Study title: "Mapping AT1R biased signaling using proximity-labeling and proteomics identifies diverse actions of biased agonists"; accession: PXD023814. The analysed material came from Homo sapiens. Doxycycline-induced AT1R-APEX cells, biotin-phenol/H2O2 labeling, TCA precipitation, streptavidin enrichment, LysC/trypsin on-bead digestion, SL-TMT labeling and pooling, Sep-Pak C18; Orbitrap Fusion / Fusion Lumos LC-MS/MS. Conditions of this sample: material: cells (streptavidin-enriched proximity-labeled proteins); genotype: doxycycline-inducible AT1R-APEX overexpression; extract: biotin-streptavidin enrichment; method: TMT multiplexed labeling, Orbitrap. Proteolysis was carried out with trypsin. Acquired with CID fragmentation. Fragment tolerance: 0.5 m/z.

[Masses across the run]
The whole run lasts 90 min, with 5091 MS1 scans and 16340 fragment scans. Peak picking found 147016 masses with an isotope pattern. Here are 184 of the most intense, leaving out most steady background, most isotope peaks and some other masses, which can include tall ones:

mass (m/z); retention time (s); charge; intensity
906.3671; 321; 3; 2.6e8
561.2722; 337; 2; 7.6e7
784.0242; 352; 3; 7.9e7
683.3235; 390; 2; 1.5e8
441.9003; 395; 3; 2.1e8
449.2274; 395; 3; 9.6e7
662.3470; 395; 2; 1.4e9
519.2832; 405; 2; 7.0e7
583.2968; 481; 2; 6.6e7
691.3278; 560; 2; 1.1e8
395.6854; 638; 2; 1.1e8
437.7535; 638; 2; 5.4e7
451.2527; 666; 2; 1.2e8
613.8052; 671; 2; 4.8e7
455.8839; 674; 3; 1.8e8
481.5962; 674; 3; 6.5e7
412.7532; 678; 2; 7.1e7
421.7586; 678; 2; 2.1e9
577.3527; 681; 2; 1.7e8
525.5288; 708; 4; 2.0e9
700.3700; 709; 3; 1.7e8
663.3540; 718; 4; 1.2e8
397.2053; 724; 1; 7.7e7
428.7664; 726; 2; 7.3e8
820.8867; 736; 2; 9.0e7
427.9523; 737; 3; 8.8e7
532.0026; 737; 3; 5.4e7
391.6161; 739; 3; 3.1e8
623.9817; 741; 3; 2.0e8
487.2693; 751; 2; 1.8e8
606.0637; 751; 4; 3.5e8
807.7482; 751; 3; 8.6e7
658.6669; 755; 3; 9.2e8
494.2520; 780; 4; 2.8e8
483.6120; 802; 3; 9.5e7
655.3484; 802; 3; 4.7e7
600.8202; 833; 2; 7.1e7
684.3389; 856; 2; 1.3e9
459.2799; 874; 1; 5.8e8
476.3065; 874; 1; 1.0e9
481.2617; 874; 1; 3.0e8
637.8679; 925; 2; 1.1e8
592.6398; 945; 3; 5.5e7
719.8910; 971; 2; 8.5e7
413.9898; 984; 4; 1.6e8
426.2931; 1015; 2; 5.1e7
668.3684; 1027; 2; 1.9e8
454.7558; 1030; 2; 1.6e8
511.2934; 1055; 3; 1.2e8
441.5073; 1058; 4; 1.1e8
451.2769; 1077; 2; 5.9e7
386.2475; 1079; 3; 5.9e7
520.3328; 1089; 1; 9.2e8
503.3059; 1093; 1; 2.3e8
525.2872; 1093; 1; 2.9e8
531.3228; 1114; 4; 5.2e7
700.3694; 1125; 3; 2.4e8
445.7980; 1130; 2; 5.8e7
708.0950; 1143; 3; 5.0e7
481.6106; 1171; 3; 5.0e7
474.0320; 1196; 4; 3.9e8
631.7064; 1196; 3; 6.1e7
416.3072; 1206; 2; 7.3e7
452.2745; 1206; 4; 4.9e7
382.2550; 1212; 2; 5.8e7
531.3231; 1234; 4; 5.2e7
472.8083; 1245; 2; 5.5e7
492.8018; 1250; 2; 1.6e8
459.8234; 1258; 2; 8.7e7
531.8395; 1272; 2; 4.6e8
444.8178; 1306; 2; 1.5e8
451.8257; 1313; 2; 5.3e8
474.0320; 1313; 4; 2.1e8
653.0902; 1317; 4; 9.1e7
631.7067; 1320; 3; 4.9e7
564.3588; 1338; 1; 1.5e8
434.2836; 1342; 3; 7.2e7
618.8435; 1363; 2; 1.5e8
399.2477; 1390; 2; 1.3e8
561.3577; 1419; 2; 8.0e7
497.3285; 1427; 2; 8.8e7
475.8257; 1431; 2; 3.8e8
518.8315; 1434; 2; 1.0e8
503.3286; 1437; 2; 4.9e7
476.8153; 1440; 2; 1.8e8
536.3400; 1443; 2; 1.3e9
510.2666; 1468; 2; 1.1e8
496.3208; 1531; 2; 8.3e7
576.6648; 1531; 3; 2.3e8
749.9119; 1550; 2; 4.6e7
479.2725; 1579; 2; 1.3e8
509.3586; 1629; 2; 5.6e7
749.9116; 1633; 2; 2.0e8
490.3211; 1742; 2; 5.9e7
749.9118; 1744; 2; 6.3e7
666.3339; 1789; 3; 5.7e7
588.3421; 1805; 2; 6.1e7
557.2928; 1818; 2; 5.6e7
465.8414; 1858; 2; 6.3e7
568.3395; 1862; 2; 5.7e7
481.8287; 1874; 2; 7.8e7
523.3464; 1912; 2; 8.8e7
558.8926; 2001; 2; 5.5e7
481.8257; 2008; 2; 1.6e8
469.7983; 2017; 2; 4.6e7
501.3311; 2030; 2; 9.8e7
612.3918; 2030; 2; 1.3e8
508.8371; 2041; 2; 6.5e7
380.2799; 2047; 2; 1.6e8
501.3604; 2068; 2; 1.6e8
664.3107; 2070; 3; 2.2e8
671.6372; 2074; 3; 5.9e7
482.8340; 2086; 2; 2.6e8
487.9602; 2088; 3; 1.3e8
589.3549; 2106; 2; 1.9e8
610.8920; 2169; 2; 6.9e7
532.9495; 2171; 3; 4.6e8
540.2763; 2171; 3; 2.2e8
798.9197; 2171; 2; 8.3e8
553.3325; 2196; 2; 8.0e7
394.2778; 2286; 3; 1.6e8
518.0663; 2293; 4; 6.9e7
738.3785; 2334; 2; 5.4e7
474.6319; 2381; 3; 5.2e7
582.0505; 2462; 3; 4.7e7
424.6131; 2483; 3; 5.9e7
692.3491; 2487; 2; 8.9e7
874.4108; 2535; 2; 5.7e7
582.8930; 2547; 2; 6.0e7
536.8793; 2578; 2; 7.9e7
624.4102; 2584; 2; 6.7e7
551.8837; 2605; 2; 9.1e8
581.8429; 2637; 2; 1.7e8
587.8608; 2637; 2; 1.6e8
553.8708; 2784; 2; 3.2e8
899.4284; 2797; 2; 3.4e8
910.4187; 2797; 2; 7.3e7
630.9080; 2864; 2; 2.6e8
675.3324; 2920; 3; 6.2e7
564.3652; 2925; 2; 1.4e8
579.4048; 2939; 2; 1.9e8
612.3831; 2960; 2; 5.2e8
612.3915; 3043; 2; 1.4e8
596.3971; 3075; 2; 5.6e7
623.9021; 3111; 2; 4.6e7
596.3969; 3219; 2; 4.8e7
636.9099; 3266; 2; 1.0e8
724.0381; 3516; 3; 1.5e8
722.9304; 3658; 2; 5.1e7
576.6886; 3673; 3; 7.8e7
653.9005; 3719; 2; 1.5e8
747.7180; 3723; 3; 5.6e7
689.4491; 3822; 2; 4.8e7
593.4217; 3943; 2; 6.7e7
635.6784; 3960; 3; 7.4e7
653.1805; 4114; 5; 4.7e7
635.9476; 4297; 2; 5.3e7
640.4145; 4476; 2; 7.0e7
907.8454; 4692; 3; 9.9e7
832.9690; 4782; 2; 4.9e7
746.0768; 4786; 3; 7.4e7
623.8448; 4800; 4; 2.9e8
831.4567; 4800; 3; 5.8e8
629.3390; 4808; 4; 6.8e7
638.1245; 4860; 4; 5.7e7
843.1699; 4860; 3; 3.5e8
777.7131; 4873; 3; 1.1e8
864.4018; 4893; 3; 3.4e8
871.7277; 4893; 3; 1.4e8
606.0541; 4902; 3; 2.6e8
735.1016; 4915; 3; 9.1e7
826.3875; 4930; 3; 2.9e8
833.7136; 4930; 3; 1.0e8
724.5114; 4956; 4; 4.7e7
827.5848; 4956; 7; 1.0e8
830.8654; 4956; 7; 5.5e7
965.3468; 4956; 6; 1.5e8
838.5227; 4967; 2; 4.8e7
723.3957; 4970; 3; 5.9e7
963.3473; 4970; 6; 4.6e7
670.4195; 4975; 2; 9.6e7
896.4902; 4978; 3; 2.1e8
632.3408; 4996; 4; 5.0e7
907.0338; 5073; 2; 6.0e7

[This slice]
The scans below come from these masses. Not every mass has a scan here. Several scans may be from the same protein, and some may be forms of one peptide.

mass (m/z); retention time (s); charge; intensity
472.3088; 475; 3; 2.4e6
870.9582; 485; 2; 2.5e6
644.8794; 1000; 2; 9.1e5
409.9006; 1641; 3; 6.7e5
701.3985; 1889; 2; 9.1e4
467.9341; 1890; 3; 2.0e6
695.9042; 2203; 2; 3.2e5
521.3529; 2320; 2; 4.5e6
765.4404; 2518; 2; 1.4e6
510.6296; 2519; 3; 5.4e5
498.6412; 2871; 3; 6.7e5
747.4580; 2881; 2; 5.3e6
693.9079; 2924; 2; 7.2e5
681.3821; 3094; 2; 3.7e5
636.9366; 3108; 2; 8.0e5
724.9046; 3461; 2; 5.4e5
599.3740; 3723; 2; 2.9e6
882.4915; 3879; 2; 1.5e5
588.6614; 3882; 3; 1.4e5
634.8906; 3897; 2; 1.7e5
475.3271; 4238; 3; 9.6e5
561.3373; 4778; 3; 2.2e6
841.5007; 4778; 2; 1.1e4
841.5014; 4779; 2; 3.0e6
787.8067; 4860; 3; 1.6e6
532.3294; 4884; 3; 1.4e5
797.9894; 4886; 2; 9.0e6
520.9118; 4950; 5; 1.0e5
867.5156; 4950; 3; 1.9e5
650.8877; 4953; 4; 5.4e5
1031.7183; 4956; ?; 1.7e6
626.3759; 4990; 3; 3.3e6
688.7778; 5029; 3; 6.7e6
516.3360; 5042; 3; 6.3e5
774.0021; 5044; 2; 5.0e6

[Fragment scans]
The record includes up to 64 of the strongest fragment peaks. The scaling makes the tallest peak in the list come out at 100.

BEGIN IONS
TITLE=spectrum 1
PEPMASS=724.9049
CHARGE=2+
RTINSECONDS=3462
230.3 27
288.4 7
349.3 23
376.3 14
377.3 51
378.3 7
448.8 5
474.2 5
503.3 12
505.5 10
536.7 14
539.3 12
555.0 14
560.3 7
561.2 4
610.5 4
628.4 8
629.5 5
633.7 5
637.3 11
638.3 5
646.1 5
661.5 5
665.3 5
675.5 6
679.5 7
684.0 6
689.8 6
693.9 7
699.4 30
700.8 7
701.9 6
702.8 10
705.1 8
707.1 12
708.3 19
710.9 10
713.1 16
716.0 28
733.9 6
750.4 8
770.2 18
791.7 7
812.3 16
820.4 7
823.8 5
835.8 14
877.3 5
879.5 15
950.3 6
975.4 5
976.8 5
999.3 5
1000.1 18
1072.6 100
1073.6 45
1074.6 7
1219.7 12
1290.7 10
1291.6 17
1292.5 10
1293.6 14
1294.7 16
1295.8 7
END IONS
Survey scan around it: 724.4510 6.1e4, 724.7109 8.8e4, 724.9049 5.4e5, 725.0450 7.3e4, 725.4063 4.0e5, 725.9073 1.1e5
Assigned peaks: {"y1": 376.3, "y2": 539.3, "y3": 699.4, "y4": 812.3, "y5": 975.4, "y6": 1072.6, "y6^2": 536.7, "b1": 377.3, "b2": 474.2, "b3": 637.3, "b4": 750.4, "a1": 349.3, "parent-18^2": 716.0, "b1 13C": 378.3, "b3 13C": 638.3}
Rank 1: [TMT6plex]-FPYLC[Carbamidomethyl]YK[TMT6plex]
Confidence: almost certain

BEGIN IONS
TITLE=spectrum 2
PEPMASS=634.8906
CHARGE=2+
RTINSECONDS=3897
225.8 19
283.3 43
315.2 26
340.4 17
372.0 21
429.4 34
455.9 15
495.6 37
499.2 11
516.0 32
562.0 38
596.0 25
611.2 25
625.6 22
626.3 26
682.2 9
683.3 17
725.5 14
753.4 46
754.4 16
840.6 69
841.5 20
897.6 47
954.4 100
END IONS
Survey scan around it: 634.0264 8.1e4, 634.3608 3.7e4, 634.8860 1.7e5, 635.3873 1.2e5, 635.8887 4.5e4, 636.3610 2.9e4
Assigned peaks: {"y4": 372.0, "y5": 429.4, "y6": 516.0, "b5": 753.4, "b6": 840.6, "b7": 897.6, "b8": 954.4, "y6-17": 499.2, "y8-17": 683.3, "a1 or y3": 315.2, "b4 or y8-18": 682.2, "parent-18^2": 625.6, "b5 13C": 754.4, "b6 13C": 841.5}
Rank 1: [TMT6plex]-LIILASGGPQA
Confidence: almost certain

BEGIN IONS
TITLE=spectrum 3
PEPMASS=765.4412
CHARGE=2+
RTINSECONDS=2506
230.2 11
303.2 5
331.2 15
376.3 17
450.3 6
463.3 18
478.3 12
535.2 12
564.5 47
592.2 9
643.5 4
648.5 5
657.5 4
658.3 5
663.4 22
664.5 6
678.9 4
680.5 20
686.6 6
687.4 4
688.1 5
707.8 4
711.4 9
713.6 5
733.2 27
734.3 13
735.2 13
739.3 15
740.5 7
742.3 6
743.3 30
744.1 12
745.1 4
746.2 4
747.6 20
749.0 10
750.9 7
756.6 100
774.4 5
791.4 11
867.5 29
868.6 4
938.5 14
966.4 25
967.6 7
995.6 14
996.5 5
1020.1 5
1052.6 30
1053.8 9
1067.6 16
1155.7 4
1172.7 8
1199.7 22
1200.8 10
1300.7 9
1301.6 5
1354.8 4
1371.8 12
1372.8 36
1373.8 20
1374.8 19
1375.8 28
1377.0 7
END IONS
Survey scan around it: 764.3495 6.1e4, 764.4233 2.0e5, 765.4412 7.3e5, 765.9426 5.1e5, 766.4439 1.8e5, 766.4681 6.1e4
Assigned peaks: {"y1": 376.3, "y2": 463.3, "y3": 564.5, "y4": 663.4, "y5": 791.4, "y6": 938.5, "y7": 995.6, "y8": 1052.6, "y9": 1199.7, "b1": 331.2, "b2": 478.3, "b3": 535.2, "b4": 592.2, "b5": 739.3, "b6": 867.5, "b7": 966.4, "b8": 1067.6, "y5-17": 774.4, "a1": 303.2, "a2": 450.3, "a5": 711.4, "parent-18^2": 756.6, "y4 13C": 664.5, "b5 13C": 740.5, "b6 13C": 868.6, "b7 13C": 967.6, "y7 13C": 996.5, "y9 13C": 1200.8}
Rank 1: [TMT6plex]-TFGGFQVTSK[TMT6plex]
Confidence: almost certain

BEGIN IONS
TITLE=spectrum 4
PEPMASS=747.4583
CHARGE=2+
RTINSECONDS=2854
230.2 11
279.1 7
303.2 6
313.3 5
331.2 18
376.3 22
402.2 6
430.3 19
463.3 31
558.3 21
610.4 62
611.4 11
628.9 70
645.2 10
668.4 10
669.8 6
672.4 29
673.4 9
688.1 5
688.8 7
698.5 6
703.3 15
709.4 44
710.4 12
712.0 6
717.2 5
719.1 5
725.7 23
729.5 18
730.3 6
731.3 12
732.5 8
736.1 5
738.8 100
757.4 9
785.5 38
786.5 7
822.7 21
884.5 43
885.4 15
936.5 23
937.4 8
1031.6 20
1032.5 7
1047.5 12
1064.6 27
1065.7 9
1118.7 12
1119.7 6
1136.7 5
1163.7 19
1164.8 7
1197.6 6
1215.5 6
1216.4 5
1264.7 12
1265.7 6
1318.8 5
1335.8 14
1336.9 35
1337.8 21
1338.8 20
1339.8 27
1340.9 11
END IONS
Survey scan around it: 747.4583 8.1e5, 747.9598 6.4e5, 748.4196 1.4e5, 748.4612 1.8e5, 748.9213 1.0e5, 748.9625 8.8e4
Assigned peaks: {"y1": 376.3, "y2": 463.3, "y3": 610.4, "y4": 709.4, "y6": 936.5, "y7": 1064.6, "y8": 1163.7, "b1": 331.2, "b2": 430.3, "b3": 558.3, "b4": 672.4, "b5": 785.5, "b6": 884.5, "b7": 1031.6, "b8": 1118.7, "y7-17": 1047.5, "a1": 303.2, "a2": 402.2, "parent-18^2": 738.8, "y3 13C": 611.4, "b4 13C": 673.4, "y4 13C": 710.4, "b5 13C": 786.5, "b6 13C": 885.4, "y6 13C": 937.4, "b7 13C": 1032.5, "y7 13C": 1065.7, "b8 13C": 1119.7, "y8 13C": 1164.8}
Rank 1: [TMT6plex]-TVQNLVFSK[TMT6plex]
Confidence: almost certain

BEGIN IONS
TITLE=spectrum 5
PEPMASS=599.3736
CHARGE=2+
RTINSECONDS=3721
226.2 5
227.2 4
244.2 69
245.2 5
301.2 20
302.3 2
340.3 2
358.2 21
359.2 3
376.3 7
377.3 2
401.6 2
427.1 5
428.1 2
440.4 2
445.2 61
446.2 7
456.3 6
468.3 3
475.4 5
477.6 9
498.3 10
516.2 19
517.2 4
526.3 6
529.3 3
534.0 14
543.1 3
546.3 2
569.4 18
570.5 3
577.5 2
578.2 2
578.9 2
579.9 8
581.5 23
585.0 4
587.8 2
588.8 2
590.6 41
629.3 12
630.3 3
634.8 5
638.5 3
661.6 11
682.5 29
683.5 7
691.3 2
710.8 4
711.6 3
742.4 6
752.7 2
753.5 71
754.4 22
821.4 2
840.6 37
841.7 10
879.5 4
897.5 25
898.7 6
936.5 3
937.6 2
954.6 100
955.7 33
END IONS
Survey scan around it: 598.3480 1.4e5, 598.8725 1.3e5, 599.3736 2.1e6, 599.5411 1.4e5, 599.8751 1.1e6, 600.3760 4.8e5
Compared with scan 2, this peptide measures about 71.03 Da lighter. Recurring here: scan 2's b5, b6, b7 and b8. Moved by the same mass: that scan's y4 to 301.2 (y3 here), y5 to 358.2 (y4 here), y6 to 445.2 (y5 here).
Assigned peaks: {"y2": 244.2, "y3": 301.2, "y4": 358.2, "y5": 445.2, "y6": 516.2, "y7": 629.3, "y8": 742.4, "b2": 456.3, "b3": 569.4, "b4": 682.5, "b5": 753.5, "b6": 840.6, "b7": 897.5, "b8": 954.6, "y2-18": 226.2, "y5-18": 427.1, "y6-18": 498.3, "b7-18": 879.5, "b8-18": 936.5, "parent-18^2": 590.6, "y4 13C": 359.2, "y5 13C": 446.2, "y6 13C": 517.2, "b3 13C": 570.5, "y7 13C": 630.3, "b4 13C": 683.5, "b5 13C": 754.4, "b6 13C": 841.7, "b7 13C": 898.7, "b8 13C": 955.7}
Rank 1: [TMT6plex]-LIILASGGPQ
Confidence: almost certain

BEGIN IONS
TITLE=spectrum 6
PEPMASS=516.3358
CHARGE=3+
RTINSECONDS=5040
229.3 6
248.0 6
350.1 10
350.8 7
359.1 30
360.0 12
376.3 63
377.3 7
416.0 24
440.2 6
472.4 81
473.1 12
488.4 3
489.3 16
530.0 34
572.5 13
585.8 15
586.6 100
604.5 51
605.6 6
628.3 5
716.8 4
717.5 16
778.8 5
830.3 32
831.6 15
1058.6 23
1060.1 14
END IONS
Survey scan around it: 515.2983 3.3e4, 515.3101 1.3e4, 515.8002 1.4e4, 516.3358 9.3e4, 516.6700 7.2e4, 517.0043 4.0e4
Assigned peaks: {"y1": 376.3, "y2": 489.3, "y3": 604.5, "y4": 717.5, "y5": 831.6, "b3": 830.3, "b3^2": 416.0, "b4^2": 472.4, "b5": 1058.6, "b5^2": 530.0, "b6^2": 586.6, "y1 13C": 377.3, "y3 13C": 605.6}
Rank 1: [TMT6plex]-K[TMT6plex]ENLDLK[TMT6plex]
Confidence: less likely
Alternatives: [TMT6plex]-LFGGLILDIK[TMT6plex] (less likely); [TMT6plex]-IFGGLILDIK[TMT6plex] (less likely)

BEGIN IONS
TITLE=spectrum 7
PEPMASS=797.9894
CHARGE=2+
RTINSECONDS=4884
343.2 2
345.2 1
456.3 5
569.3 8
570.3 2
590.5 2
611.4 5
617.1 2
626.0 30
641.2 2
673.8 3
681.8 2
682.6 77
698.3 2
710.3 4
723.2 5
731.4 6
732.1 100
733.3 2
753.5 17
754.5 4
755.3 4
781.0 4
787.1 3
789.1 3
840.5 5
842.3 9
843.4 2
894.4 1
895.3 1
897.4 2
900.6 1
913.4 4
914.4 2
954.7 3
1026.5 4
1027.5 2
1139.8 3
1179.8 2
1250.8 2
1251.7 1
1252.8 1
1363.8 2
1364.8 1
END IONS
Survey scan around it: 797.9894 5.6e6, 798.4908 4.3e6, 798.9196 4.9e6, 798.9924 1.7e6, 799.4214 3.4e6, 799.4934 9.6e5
Compared with scan 2, the neutral mass is about 326.20 Da heavier. The peaks in common include scan 2's b5, b6, b7 and b8. Moved by the same mass: scan 2's y6 to 842.3 (y9 here).
Assigned peaks: {"y3": 345.2, "y6": 641.2, "y9": 842.3, "y10": 913.4, "y11": 1026.5, "b1": 343.2, "b2": 456.3, "b3": 569.3, "b4": 682.6, "b5": 753.5, "b6": 840.5, "b7": 897.4, "b8": 954.7, "b10": 1179.8, "b11": 1250.8, "b12": 1363.8, "parent-18^2": 789.1, "b3 13C": 570.3, "b5 13C": 754.5, "y9 13C": 843.4, "y10 13C": 914.4, "y11 13C": 1027.5, "b11 13C": 1251.7, "b12 13C": 1364.8}
Rank 1: [TMT6plex]-LIILASGGPQALVN
Confidence: almost certain

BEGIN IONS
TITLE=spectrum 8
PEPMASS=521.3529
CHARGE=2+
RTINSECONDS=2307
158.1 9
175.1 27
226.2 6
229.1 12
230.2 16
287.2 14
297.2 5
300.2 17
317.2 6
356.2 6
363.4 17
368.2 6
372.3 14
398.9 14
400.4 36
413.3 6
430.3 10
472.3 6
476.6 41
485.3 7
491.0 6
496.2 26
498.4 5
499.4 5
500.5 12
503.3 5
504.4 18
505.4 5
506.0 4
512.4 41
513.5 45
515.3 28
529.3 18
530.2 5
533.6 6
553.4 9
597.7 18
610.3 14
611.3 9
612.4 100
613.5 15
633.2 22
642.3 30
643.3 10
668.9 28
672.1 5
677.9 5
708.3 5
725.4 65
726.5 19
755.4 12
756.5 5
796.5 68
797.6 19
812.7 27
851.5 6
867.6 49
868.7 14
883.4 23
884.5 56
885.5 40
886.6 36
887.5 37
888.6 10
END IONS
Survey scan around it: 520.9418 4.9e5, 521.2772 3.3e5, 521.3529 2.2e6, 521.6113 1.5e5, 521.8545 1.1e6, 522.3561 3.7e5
Assigned peaks: {"y1": 175.1, "y3": 317.2, "y4": 430.3, "y5": 529.3, "y6": 642.3, "y7": 755.4, "b1": 287.2, "b2": 400.4, "b4": 612.4, "b5": 725.4, "b6": 796.5, "b7": 867.6, "y1-17": 158.1, "y2-17": 229.1, "y3-17": 300.2, "y4-17": 413.3, "a2": 372.3, "a3": 485.3, "parent-18^2": 512.4, "y5 13C": 530.2, "b4 13C": 613.5, "y6 13C": 643.3, "b5 13C": 726.5, "y7 13C": 756.5, "b6 13C": 797.6, "b7 13C": 868.7}
Rank 1: [TMT6plex]-GLIVIAAR
Confidence: almost certain

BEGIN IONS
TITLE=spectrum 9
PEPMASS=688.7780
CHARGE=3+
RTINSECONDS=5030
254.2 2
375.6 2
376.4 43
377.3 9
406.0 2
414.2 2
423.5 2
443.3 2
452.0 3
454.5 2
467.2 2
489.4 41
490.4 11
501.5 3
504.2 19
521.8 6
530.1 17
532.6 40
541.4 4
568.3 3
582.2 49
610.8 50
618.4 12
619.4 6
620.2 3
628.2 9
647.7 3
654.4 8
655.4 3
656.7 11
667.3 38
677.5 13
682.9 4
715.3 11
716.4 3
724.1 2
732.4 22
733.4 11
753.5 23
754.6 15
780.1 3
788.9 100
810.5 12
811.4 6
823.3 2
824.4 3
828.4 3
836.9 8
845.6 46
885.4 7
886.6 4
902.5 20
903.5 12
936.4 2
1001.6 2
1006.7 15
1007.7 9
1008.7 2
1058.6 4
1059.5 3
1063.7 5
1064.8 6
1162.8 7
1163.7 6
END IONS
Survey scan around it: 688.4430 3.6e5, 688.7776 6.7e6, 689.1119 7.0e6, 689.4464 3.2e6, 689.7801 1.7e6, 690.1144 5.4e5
Assigned peaks: {"y1": 376.4, "y2": 489.4, "y3": 618.4, "y4": 732.4, "y5": 845.6, "y6": 902.5, "y7": 1001.6, "y8": 1058.6, "y8^2": 530.1, "y10^2": 628.2, "y11^2": 656.7, "b3": 541.4, "b4": 654.4, "b6": 810.5, "b8": 1006.7, "b8^2": 504.2, "b9": 1063.7, "b9^2": 532.6, "b10": 1162.8, "b10^2": 582.2, "b11^2": 610.8, "b12^2": 667.3, "b13^2": 724.1, "b14^2": 788.9, "b5 or y13-18^2": 753.5, "y1 13C": 377.3, "y2 13C": 490.4, "y3 13C": 619.4, "b4 13C": 655.4, "y4 13C": 733.4, "b6 13C": 811.4, "y6 13C": 903.5, "b8 13C": 1007.7, "y8 13C": 1059.5, "b10 13C": 1163.7}
Rank 1: [TMT6plex]-LVVLVGPVGVGLNELK[TMT6plex]
Confidence: almost certain

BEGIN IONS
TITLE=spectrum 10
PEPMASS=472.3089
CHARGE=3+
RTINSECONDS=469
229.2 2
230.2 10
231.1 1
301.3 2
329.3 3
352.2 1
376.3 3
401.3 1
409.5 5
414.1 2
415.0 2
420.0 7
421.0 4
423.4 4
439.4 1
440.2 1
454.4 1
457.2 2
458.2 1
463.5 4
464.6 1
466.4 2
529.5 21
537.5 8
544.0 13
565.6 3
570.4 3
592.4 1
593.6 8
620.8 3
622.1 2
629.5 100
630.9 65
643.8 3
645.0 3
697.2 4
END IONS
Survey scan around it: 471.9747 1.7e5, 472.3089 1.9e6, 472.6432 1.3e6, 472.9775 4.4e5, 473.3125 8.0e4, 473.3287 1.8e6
Assigned peaks: none made
Rank 1: unknown

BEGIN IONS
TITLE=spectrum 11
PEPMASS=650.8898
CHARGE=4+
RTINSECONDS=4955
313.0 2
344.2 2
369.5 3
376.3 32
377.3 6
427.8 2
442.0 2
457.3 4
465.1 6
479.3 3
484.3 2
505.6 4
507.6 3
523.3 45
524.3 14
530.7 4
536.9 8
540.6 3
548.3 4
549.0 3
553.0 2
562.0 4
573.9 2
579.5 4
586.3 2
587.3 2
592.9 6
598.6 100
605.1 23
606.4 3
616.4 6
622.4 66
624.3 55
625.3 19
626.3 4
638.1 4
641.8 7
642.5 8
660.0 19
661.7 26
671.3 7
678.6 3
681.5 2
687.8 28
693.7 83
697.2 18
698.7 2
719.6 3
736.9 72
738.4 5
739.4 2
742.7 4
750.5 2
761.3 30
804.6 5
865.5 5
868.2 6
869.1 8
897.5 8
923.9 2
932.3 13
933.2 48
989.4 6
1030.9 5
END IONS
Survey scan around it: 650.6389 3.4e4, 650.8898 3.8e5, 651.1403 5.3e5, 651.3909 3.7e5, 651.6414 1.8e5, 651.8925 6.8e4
Assigned peaks: {"y1": 376.3, "y2": 523.3, "y3": 624.3, "y6": 865.5, "b9^2": 661.7, "b11^2": 761.3, "b12^2": 804.6, "b14^2": 897.5, "b15^2": 932.3, "y3-18": 606.4, "y9^2 or b8^2": 605.1, "b10-18^2 or y11-18^2": 687.8, "b10^2 or y11^2": 697.2, "y1 13C": 377.3, "y2 13C": 524.3, "y3 13C": 625.3}
Rank 1: [TMT6plex]-RPEEIIQILAQSQGAITFK[TMT6plex]
Confidence: highly likely

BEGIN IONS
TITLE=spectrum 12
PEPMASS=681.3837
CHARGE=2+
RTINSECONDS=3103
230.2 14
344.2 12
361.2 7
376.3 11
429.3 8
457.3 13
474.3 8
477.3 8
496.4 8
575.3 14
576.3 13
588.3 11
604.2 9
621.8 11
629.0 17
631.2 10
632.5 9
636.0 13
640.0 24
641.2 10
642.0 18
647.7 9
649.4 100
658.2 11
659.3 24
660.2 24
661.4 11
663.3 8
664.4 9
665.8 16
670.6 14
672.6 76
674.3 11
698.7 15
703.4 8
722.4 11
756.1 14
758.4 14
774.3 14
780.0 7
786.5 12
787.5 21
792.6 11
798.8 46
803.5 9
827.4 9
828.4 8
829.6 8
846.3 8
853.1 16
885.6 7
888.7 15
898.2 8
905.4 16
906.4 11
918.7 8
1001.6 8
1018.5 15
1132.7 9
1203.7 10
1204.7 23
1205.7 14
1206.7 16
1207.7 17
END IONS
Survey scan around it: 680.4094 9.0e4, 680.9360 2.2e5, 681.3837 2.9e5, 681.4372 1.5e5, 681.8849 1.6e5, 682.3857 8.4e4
Assigned peaks: {"y5": 604.2, "y6": 703.4, "y7": 774.3, "y8": 905.4, "y9": 1018.5, "b1": 344.2, "b2": 457.3, "b3": 588.3, "b4": 659.3, "b5": 758.4, "y9-17": 1001.6, "a2": 429.3, "parent-18^2": 672.6, "y8 13C": 906.4}
Rank 1: [TMT6plex]-NLMAVC[Carbamidomethyl]VLGR
Confidence: almost certain

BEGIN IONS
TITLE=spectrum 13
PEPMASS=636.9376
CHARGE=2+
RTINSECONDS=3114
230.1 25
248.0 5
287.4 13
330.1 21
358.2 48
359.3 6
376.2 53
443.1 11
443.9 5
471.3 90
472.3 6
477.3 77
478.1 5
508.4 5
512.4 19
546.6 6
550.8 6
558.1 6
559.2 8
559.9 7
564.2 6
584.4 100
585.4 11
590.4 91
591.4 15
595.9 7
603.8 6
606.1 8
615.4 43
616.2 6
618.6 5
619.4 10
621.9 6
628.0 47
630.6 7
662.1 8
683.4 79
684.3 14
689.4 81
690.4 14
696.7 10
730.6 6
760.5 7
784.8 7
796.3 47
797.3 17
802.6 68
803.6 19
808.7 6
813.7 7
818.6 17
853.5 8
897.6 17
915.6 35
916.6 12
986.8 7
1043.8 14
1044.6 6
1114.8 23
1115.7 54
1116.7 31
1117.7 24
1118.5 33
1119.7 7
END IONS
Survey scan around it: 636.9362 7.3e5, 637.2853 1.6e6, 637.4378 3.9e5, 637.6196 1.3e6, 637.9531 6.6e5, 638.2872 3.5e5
Assigned peaks: {"y1": 376.2, "y2": 477.3, "y3": 590.4, "y4": 689.4, "y5": 802.6, "y6": 915.6, "b2": 358.2, "b3": 471.3, "b4": 584.4, "b5": 683.4, "b7": 897.6, "a2": 330.1, "parent-18^2": 628.0, "b3 13C": 472.3, "y2 13C": 478.1, "b4 13C": 585.4, "y3 13C": 591.4, "b5 13C": 684.3, "y4 13C": 690.4, "y5 13C": 803.6, "y6 13C": 916.6}
Rank 1: [TMT6plex]-GAIIVLTK[TMT6plex]
Confidence: almost certain

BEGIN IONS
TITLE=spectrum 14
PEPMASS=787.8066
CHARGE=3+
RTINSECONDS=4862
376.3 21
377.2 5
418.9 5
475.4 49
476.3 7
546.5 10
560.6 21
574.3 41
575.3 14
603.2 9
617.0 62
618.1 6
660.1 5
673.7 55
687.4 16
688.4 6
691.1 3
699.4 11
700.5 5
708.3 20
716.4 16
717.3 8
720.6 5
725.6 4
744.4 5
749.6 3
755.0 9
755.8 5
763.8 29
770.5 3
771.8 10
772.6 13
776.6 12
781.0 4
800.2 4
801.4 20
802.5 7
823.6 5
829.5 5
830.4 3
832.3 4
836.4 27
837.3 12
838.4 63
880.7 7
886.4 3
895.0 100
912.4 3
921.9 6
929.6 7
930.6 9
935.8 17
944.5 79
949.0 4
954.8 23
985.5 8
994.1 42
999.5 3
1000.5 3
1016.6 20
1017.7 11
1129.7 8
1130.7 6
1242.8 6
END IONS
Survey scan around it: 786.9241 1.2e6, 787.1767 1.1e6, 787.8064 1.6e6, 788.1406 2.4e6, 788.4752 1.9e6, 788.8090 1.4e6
Assigned peaks: {"y1": 376.3, "y2": 475.4, "y3": 574.3, "y4": 687.4, "y5": 801.4, "y6": 929.6, "y7": 1016.6, "y8": 1129.7, "y9": 1242.8, "y11^2": 763.8, "b4": 699.4, "b5": 836.4, "b5^2": 418.9, "b7^2": 560.6, "b8^2": 617.0, "b9^2": 673.7, "b11^2": 781.0, "b12^2": 838.4, "b13^2": 895.0, "b14^2": 944.5, "b11-18^2": 771.8, "y1 13C": 377.2, "y2 13C": 476.3, "y3 13C": 575.3, "y4 13C": 688.4, "b4 13C": 700.5, "y5 13C": 802.5, "b5 13C": 837.3, "y7 13C": 1017.7, "y8 13C": 1130.7}
Rank 1: [TMT6plex]-LLQDHPWLLSQNLVVK[TMT6plex]
Confidence: almost certain

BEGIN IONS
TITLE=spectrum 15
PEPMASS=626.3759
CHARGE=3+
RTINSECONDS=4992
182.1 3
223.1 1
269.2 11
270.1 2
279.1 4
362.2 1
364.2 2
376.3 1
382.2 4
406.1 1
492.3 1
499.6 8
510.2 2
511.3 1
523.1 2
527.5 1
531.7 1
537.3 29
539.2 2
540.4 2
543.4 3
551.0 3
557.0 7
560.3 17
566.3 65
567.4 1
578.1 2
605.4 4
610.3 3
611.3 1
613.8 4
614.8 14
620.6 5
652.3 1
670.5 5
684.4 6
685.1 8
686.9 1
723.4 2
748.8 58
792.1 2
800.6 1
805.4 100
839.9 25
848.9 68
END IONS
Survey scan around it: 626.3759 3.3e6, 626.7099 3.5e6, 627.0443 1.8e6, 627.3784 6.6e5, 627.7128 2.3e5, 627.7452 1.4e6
Assigned peaks: {"y1": 182.1, "y2": 269.2, "y3": 382.2, "y4": 510.2, "b4": 610.3, "b5": 723.4, "b8^2": 523.1, "b11^2": 684.4, "b12^2": 748.8, "b13^2": 805.4, "b14^2": 848.9, "y5-18": 605.4, "b14-18^2 or b14-17^2": 839.9, "parent-18^3": 620.6, "y4 13C": 511.3, "b4 13C": 611.3}
Rank 1: [TMT6plex]-IPGLLSPHPLLQLSY
Confidence: almost certain

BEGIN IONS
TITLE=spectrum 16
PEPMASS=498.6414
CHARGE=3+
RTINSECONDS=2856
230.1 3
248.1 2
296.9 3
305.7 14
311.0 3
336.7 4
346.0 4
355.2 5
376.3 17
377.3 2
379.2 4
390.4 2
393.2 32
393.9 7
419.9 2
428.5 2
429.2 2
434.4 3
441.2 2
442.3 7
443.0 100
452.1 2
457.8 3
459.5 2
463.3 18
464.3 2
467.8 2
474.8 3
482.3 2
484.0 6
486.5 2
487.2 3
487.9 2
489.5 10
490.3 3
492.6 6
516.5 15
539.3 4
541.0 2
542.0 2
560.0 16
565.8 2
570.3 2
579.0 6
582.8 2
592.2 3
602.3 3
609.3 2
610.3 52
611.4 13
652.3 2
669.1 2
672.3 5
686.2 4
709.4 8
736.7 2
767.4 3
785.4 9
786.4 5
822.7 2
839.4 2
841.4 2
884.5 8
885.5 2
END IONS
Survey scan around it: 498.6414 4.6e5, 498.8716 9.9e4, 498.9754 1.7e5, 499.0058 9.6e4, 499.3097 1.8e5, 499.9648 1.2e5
Same neutral mass as scan 4, in a different charge state and at about the same time. Shared peaks include that scan's b4, b5, b6, y1, y2, y3 and y4.
Assigned peaks: {"y1": 376.3, "y2": 463.3, "y3": 610.3, "y3^2": 305.7, "y4": 709.4, "y4^2": 355.2, "b4": 672.3, "b4^2": 336.7, "b5": 785.4, "b5^2": 393.2, "b6": 884.5, "b6^2": 443.0, "b7^2": 516.5, "b8^2": 560.0, "b5-18": 767.4, "y1 13C": 377.3, "y2 13C": 464.3, "y3 13C": 611.4, "b5 13C": 786.4, "b6 13C": 885.5}
Rank 1: [TMT6plex]-TVQNLVFSK[TMT6plex]
Confidence: highly likely

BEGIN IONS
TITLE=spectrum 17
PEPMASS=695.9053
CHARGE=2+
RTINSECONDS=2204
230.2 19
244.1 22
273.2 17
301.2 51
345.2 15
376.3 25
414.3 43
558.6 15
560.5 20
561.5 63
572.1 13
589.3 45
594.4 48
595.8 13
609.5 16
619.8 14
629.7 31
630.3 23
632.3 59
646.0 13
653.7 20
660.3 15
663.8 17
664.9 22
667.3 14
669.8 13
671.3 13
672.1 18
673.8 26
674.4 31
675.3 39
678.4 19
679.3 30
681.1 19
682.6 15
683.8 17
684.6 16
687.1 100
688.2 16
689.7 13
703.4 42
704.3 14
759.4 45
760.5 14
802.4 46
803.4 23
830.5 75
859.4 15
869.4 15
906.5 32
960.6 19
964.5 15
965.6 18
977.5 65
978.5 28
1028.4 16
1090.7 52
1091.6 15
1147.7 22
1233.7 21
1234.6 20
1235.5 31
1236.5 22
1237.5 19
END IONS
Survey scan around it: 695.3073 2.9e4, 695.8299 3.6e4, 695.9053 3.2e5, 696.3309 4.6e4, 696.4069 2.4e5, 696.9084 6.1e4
Assigned peaks: {"y6": 589.3, "y8": 759.4, "y9": 830.5, "y10": 977.5, "y11": 1090.7, "b1": 301.2, "b2": 414.3, "b3": 561.5, "b4": 632.3, "b5": 703.4, "b6": 802.4, "b7": 859.4, "b8": 960.6, "y7-17": 671.3, "a1": 273.2, "parent-18^2": 687.1, "b5 13C": 704.3, "y8 13C": 760.5, "b6 13C": 803.4, "y10 13C": 978.5, "y11 13C": 1091.6}
Rank 1: [TMT6plex]-ALFAAVGTAGQR
Confidence: almost certain

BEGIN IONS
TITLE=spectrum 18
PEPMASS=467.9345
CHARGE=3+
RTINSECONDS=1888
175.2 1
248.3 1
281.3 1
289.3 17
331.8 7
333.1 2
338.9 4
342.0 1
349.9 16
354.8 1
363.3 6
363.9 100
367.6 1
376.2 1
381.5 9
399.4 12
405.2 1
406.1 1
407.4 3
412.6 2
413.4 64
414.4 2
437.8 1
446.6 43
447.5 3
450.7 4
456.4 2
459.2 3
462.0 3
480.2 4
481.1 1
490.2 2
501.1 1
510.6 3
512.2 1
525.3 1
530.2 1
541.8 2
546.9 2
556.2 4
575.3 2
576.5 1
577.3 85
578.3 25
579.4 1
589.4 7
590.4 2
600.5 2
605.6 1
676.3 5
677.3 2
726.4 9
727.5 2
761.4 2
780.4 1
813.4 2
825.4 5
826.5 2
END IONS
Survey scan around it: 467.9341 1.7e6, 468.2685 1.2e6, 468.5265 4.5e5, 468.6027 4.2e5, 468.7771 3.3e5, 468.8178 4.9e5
Assigned peaks: {"y3": 333.1, "y4": 480.2, "y5": 577.3, "y5^2": 289.3, "y6": 676.3, "y6^2": 338.9, "y7^2": 407.4, "b2": 490.2, "b3": 589.4, "b4": 726.4, "b4^2": 363.9, "b5": 825.4, "b5^2": 413.4, "y4 13C": 481.1, "y5 13C": 578.3, "b3 13C": 590.4, "y6 13C": 677.3, "b4 13C": 727.5, "b5 13C": 826.5}
Rank 1: [TMT6plex]-M[Oxidation]IVHVPFGTR
Confidence: almost certain

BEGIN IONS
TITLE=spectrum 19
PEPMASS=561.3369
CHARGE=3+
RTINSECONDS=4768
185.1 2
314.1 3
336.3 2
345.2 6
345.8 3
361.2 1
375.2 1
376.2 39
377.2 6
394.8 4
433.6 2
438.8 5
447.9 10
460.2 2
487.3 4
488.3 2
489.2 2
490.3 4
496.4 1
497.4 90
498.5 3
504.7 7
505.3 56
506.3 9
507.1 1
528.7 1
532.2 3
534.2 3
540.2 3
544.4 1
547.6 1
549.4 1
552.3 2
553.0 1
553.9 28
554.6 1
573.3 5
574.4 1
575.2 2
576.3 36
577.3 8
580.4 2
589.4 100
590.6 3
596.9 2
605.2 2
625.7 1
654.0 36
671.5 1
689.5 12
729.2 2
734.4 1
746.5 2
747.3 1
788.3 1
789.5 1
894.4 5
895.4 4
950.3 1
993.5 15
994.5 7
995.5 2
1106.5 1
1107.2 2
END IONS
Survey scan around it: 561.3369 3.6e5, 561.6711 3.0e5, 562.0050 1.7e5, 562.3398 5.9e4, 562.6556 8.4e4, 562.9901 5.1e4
Assigned peaks: {"y1": 376.2, "y2": 505.3, "y3": 576.3, "y4": 689.5, "y4^2": 345.2, "y5^2": 394.8, "b2": 460.2, "b3": 573.3, "b6": 894.4, "b6^2": 447.9, "b7": 993.5, "b7^2": 497.4, "b8^2": 553.9, "b9^2": 589.4, "b10^2": 654.0, "y2-18": 487.3, "b6-18^2": 438.8, "b9-18^2": 580.4, "y1 13C": 377.2, "y2-18 13C": 488.3, "y2 13C": 506.3, "b3 13C": 574.4, "y3 13C": 577.3, "b7 13C": 994.5}
Rank 1: [TMT6plex]-MVLSSFVLAEK[TMT6plex]
Confidence: almost certain

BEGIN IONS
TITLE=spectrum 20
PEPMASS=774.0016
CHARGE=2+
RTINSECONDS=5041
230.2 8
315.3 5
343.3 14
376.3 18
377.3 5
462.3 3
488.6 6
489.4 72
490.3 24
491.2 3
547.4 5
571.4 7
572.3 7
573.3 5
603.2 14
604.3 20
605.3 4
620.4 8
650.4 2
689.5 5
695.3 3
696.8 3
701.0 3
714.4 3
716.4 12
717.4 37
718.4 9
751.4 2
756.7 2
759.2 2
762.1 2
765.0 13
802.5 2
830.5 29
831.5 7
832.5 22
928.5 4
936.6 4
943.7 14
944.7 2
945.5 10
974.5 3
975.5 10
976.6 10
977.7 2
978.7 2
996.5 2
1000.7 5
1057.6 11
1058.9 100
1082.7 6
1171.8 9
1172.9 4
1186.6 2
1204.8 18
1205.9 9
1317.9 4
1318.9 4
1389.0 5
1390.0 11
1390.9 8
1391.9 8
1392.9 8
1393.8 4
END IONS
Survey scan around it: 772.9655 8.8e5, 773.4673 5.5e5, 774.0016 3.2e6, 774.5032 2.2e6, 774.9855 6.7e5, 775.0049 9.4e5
Assigned peaks: {"y1": 376.3, "y2": 489.4, "y7": 1000.7, "y8": 1057.6, "y9": 1204.8, "y9^2": 603.2, "b1": 343.3, "b3": 547.4, "b8": 1058.9, "b9": 1171.8, "y9-18": 1186.6, "a1": 315.3, "a2": 462.3, "a5": 689.5, "b4 or y3": 604.3, "y4 or b5": 717.4, "y5 or b6": 830.5, "y6 or b7": 943.7, "parent-18^2": 765.0, "y1 13C": 377.3, "b9 13C": 1172.9, "y9 13C": 1205.9}
Rank 1: [TMT6plex]-LFGGLILDIK[TMT6plex]
Confidence: more likely than not
Alternatives: [TMT6plex]-IFGGLILDIK[TMT6plex] (less likely)
These differ only by I and L, which have the same mass.

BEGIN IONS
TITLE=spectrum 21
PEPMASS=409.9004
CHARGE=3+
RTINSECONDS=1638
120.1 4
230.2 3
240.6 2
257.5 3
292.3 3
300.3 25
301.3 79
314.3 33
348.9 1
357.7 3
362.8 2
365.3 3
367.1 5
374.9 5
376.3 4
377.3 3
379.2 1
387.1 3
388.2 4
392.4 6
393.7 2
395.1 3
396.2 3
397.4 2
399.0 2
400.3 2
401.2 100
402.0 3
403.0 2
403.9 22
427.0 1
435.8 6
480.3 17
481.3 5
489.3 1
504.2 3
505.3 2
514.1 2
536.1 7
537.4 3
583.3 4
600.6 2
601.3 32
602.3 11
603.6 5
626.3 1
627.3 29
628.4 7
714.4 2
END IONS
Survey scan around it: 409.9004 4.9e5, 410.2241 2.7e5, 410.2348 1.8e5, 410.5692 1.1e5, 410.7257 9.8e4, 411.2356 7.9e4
Assigned peaks: {"y1": 376.3, "y4": 627.3, "y4^2": 314.3, "y5": 714.4, "y5^2": 357.7, "y6^2": 435.8, "b5": 601.3, "b5^2": 301.3, "parent-18^3": 403.9, "b5 13C": 602.3, "y4 13C": 628.4}
Rank 1: NRSRSGGHK[TMT6plex]
Confidence: about even

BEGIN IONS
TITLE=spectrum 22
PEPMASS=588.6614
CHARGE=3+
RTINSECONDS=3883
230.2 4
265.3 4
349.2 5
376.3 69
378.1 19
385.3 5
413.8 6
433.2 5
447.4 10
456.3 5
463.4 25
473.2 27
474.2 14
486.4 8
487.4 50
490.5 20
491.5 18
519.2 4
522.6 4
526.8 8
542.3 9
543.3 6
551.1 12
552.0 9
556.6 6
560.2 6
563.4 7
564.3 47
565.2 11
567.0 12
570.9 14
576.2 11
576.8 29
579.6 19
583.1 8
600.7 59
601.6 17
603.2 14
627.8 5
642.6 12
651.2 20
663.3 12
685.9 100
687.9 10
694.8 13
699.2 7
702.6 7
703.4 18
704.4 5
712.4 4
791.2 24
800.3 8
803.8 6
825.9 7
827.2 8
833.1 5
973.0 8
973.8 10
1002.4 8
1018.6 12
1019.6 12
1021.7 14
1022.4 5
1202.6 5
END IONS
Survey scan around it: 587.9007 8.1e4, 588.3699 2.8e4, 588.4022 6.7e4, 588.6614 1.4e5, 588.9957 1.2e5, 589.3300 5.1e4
Against scan 3, the neutral mass is about 234.09 Da heavier. The peaks in common include scan 3's y1, y2, y3, y4 and y5. Moved by the same mass: that scan's b2 to 712.4 (b4 here).
Assigned peaks: {"y1": 376.3, "y2": 463.4, "y3": 564.3, "y4": 663.3, "y5": 791.2, "y8^2": 526.8, "b4": 712.4, "b6^2": 413.8, "b7^2": 487.4, "b8^2": 551.1, "b11^2": 694.8, "b8-18^2": 542.3, "b11-18^2": 685.9, "b9^2 or y9^2": 600.7, "y10^2 or b10^2": 651.2}
Rank 1: [TMT6plex]-SFTFGGFQVTSK[TMT6plex]
Confidence: almost certain

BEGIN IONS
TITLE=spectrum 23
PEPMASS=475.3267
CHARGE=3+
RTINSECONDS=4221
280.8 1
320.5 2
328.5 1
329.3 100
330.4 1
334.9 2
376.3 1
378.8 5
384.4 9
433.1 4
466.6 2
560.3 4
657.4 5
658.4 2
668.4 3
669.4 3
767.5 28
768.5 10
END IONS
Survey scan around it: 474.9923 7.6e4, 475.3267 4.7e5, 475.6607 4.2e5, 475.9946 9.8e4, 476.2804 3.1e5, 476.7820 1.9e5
Assigned peaks: {"y3": 560.3, "y4": 657.4, "y4^2": 329.3, "y5^2": 378.8, "b4": 668.4, "b5": 767.5, "b5^2": 384.4, "b6^2": 433.1, "y4 13C": 658.4, "b5 13C": 768.5}
Rank 1: [TMT6plex]-LIVLVPPSK[TMT6plex]
Confidence: about even
Alternatives: [TMT6plex]-LLVLVPPSK[TMT6plex] (about even)
These differ only by I and L, which have the same mass.

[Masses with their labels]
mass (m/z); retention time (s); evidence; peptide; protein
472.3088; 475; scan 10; not assigned; -
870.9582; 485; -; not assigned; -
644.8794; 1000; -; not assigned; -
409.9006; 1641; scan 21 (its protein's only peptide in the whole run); NRSRSGGHK[TMT6plex] (only a guess); DDX50, if the peptide is right (rests on one peptide)
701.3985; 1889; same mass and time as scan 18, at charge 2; [TMT6plex]-M[Oxidation]IVHVPFGTR; HLCS
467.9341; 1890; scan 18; [TMT6plex]-M[Oxidation]IVHVPFGTR; HLCS
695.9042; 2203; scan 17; [TMT6plex]-ALFAAVGTAGQR; ALDH7A1
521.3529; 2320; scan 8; [TMT6plex]-GLIVIAAR; HLCS
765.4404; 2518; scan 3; [TMT6plex]-TFGGFQVTSK[TMT6plex]; HLCS
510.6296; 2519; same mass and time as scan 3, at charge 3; [TMT6plex]-TFGGFQVTSK[TMT6plex]; HLCS
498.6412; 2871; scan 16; [TMT6plex]-TVQNLVFSK[TMT6plex]; HLCS
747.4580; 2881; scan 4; [TMT6plex]-TVQNLVFSK[TMT6plex]; HLCS
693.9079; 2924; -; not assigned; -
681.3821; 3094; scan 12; [TMT6plex]-NLMAVC[Carbamidomethyl]VLGR; IDE
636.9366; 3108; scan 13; [TMT6plex]-GAIIVLTK[TMT6plex]; PKM
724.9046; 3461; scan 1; [TMT6plex]-FPYLC[Carbamidomethyl]YK[TMT6plex]; SLC6A6 (or a close relative)
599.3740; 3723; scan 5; [TMT6plex]-LIILASGGPQ; CTNNB1
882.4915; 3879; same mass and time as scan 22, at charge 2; [TMT6plex]-SFTFGGFQVTSK[TMT6plex]; HLCS
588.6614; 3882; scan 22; [TMT6plex]-SFTFGGFQVTSK[TMT6plex]; HLCS
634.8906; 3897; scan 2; [TMT6plex]-LIILASGGPQA; CTNNB1
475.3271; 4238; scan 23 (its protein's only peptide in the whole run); [TMT6plex]-LIVLVPPSK[TMT6plex] (I or L uncertain); F11R (or a close relative) (rests on one peptide)
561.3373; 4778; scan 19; [TMT6plex]-MVLSSFVLAEK[TMT6plex]; FASN
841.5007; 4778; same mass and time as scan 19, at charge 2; [TMT6plex]-MVLSSFVLAEK[TMT6plex]; FASN
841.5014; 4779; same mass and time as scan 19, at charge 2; [TMT6plex]-MVLSSFVLAEK[TMT6plex]; FASN
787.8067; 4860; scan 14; [TMT6plex]-LLQDHPWLLSQNLVVK[TMT6plex]; ACLY
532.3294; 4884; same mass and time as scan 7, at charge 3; [TMT6plex]-LIILASGGPQALVN; CTNNB1
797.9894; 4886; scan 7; [TMT6plex]-LIILASGGPQALVN; CTNNB1
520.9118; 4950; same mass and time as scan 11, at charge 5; [TMT6plex]-RPEEIIQILAQSQGAITFK[TMT6plex]; MPP7
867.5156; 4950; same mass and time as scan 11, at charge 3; [TMT6plex]-RPEEIIQILAQSQGAITFK[TMT6plex]; MPP7
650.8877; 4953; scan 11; [TMT6plex]-RPEEIIQILAQSQGAITFK[TMT6plex]; MPP7
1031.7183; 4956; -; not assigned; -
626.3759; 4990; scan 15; [TMT6plex]-IPGLLSPHPLLQLSY; FASN
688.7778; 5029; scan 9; [TMT6plex]-LVVLVGPVGVGLNELK[TMT6plex]; MPP7
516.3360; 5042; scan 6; [TMT6plex]-K[TMT6plex]ENLDLK[TMT6plex] (only a guess); -
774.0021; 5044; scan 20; [TMT6plex]-LFGGLILDIK[TMT6plex] (I or L uncertain); SLC4A7 (or a close relative)

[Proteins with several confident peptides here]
- Scans 2, 5 and 7: 3 peptides of Catenin beta-1 (CTNNB1, P35222). These scans cover residues 313-326 of its 781 residues.
- Scans 3, 4, 8, 16, 18 and 22: 5 peptides of Biotin--protein ligase (HLCS, P50747). These scans cover residues 249-260, 266-274, 315-324 and 494-501 of its 726 residues.
- Scans 9 and 11: 2 peptides of MAGUK p55 subfamily member 7 (MPP7, Q5T2T1). These scans cover residues 197-215 and 370-385 of its 576 residues.
- Scans 15 and 19: 2 peptides of Fatty acid synthase (FASN, P49327). These scans cover residues 1256-1270 and 2104-2114 of its 2511 residues.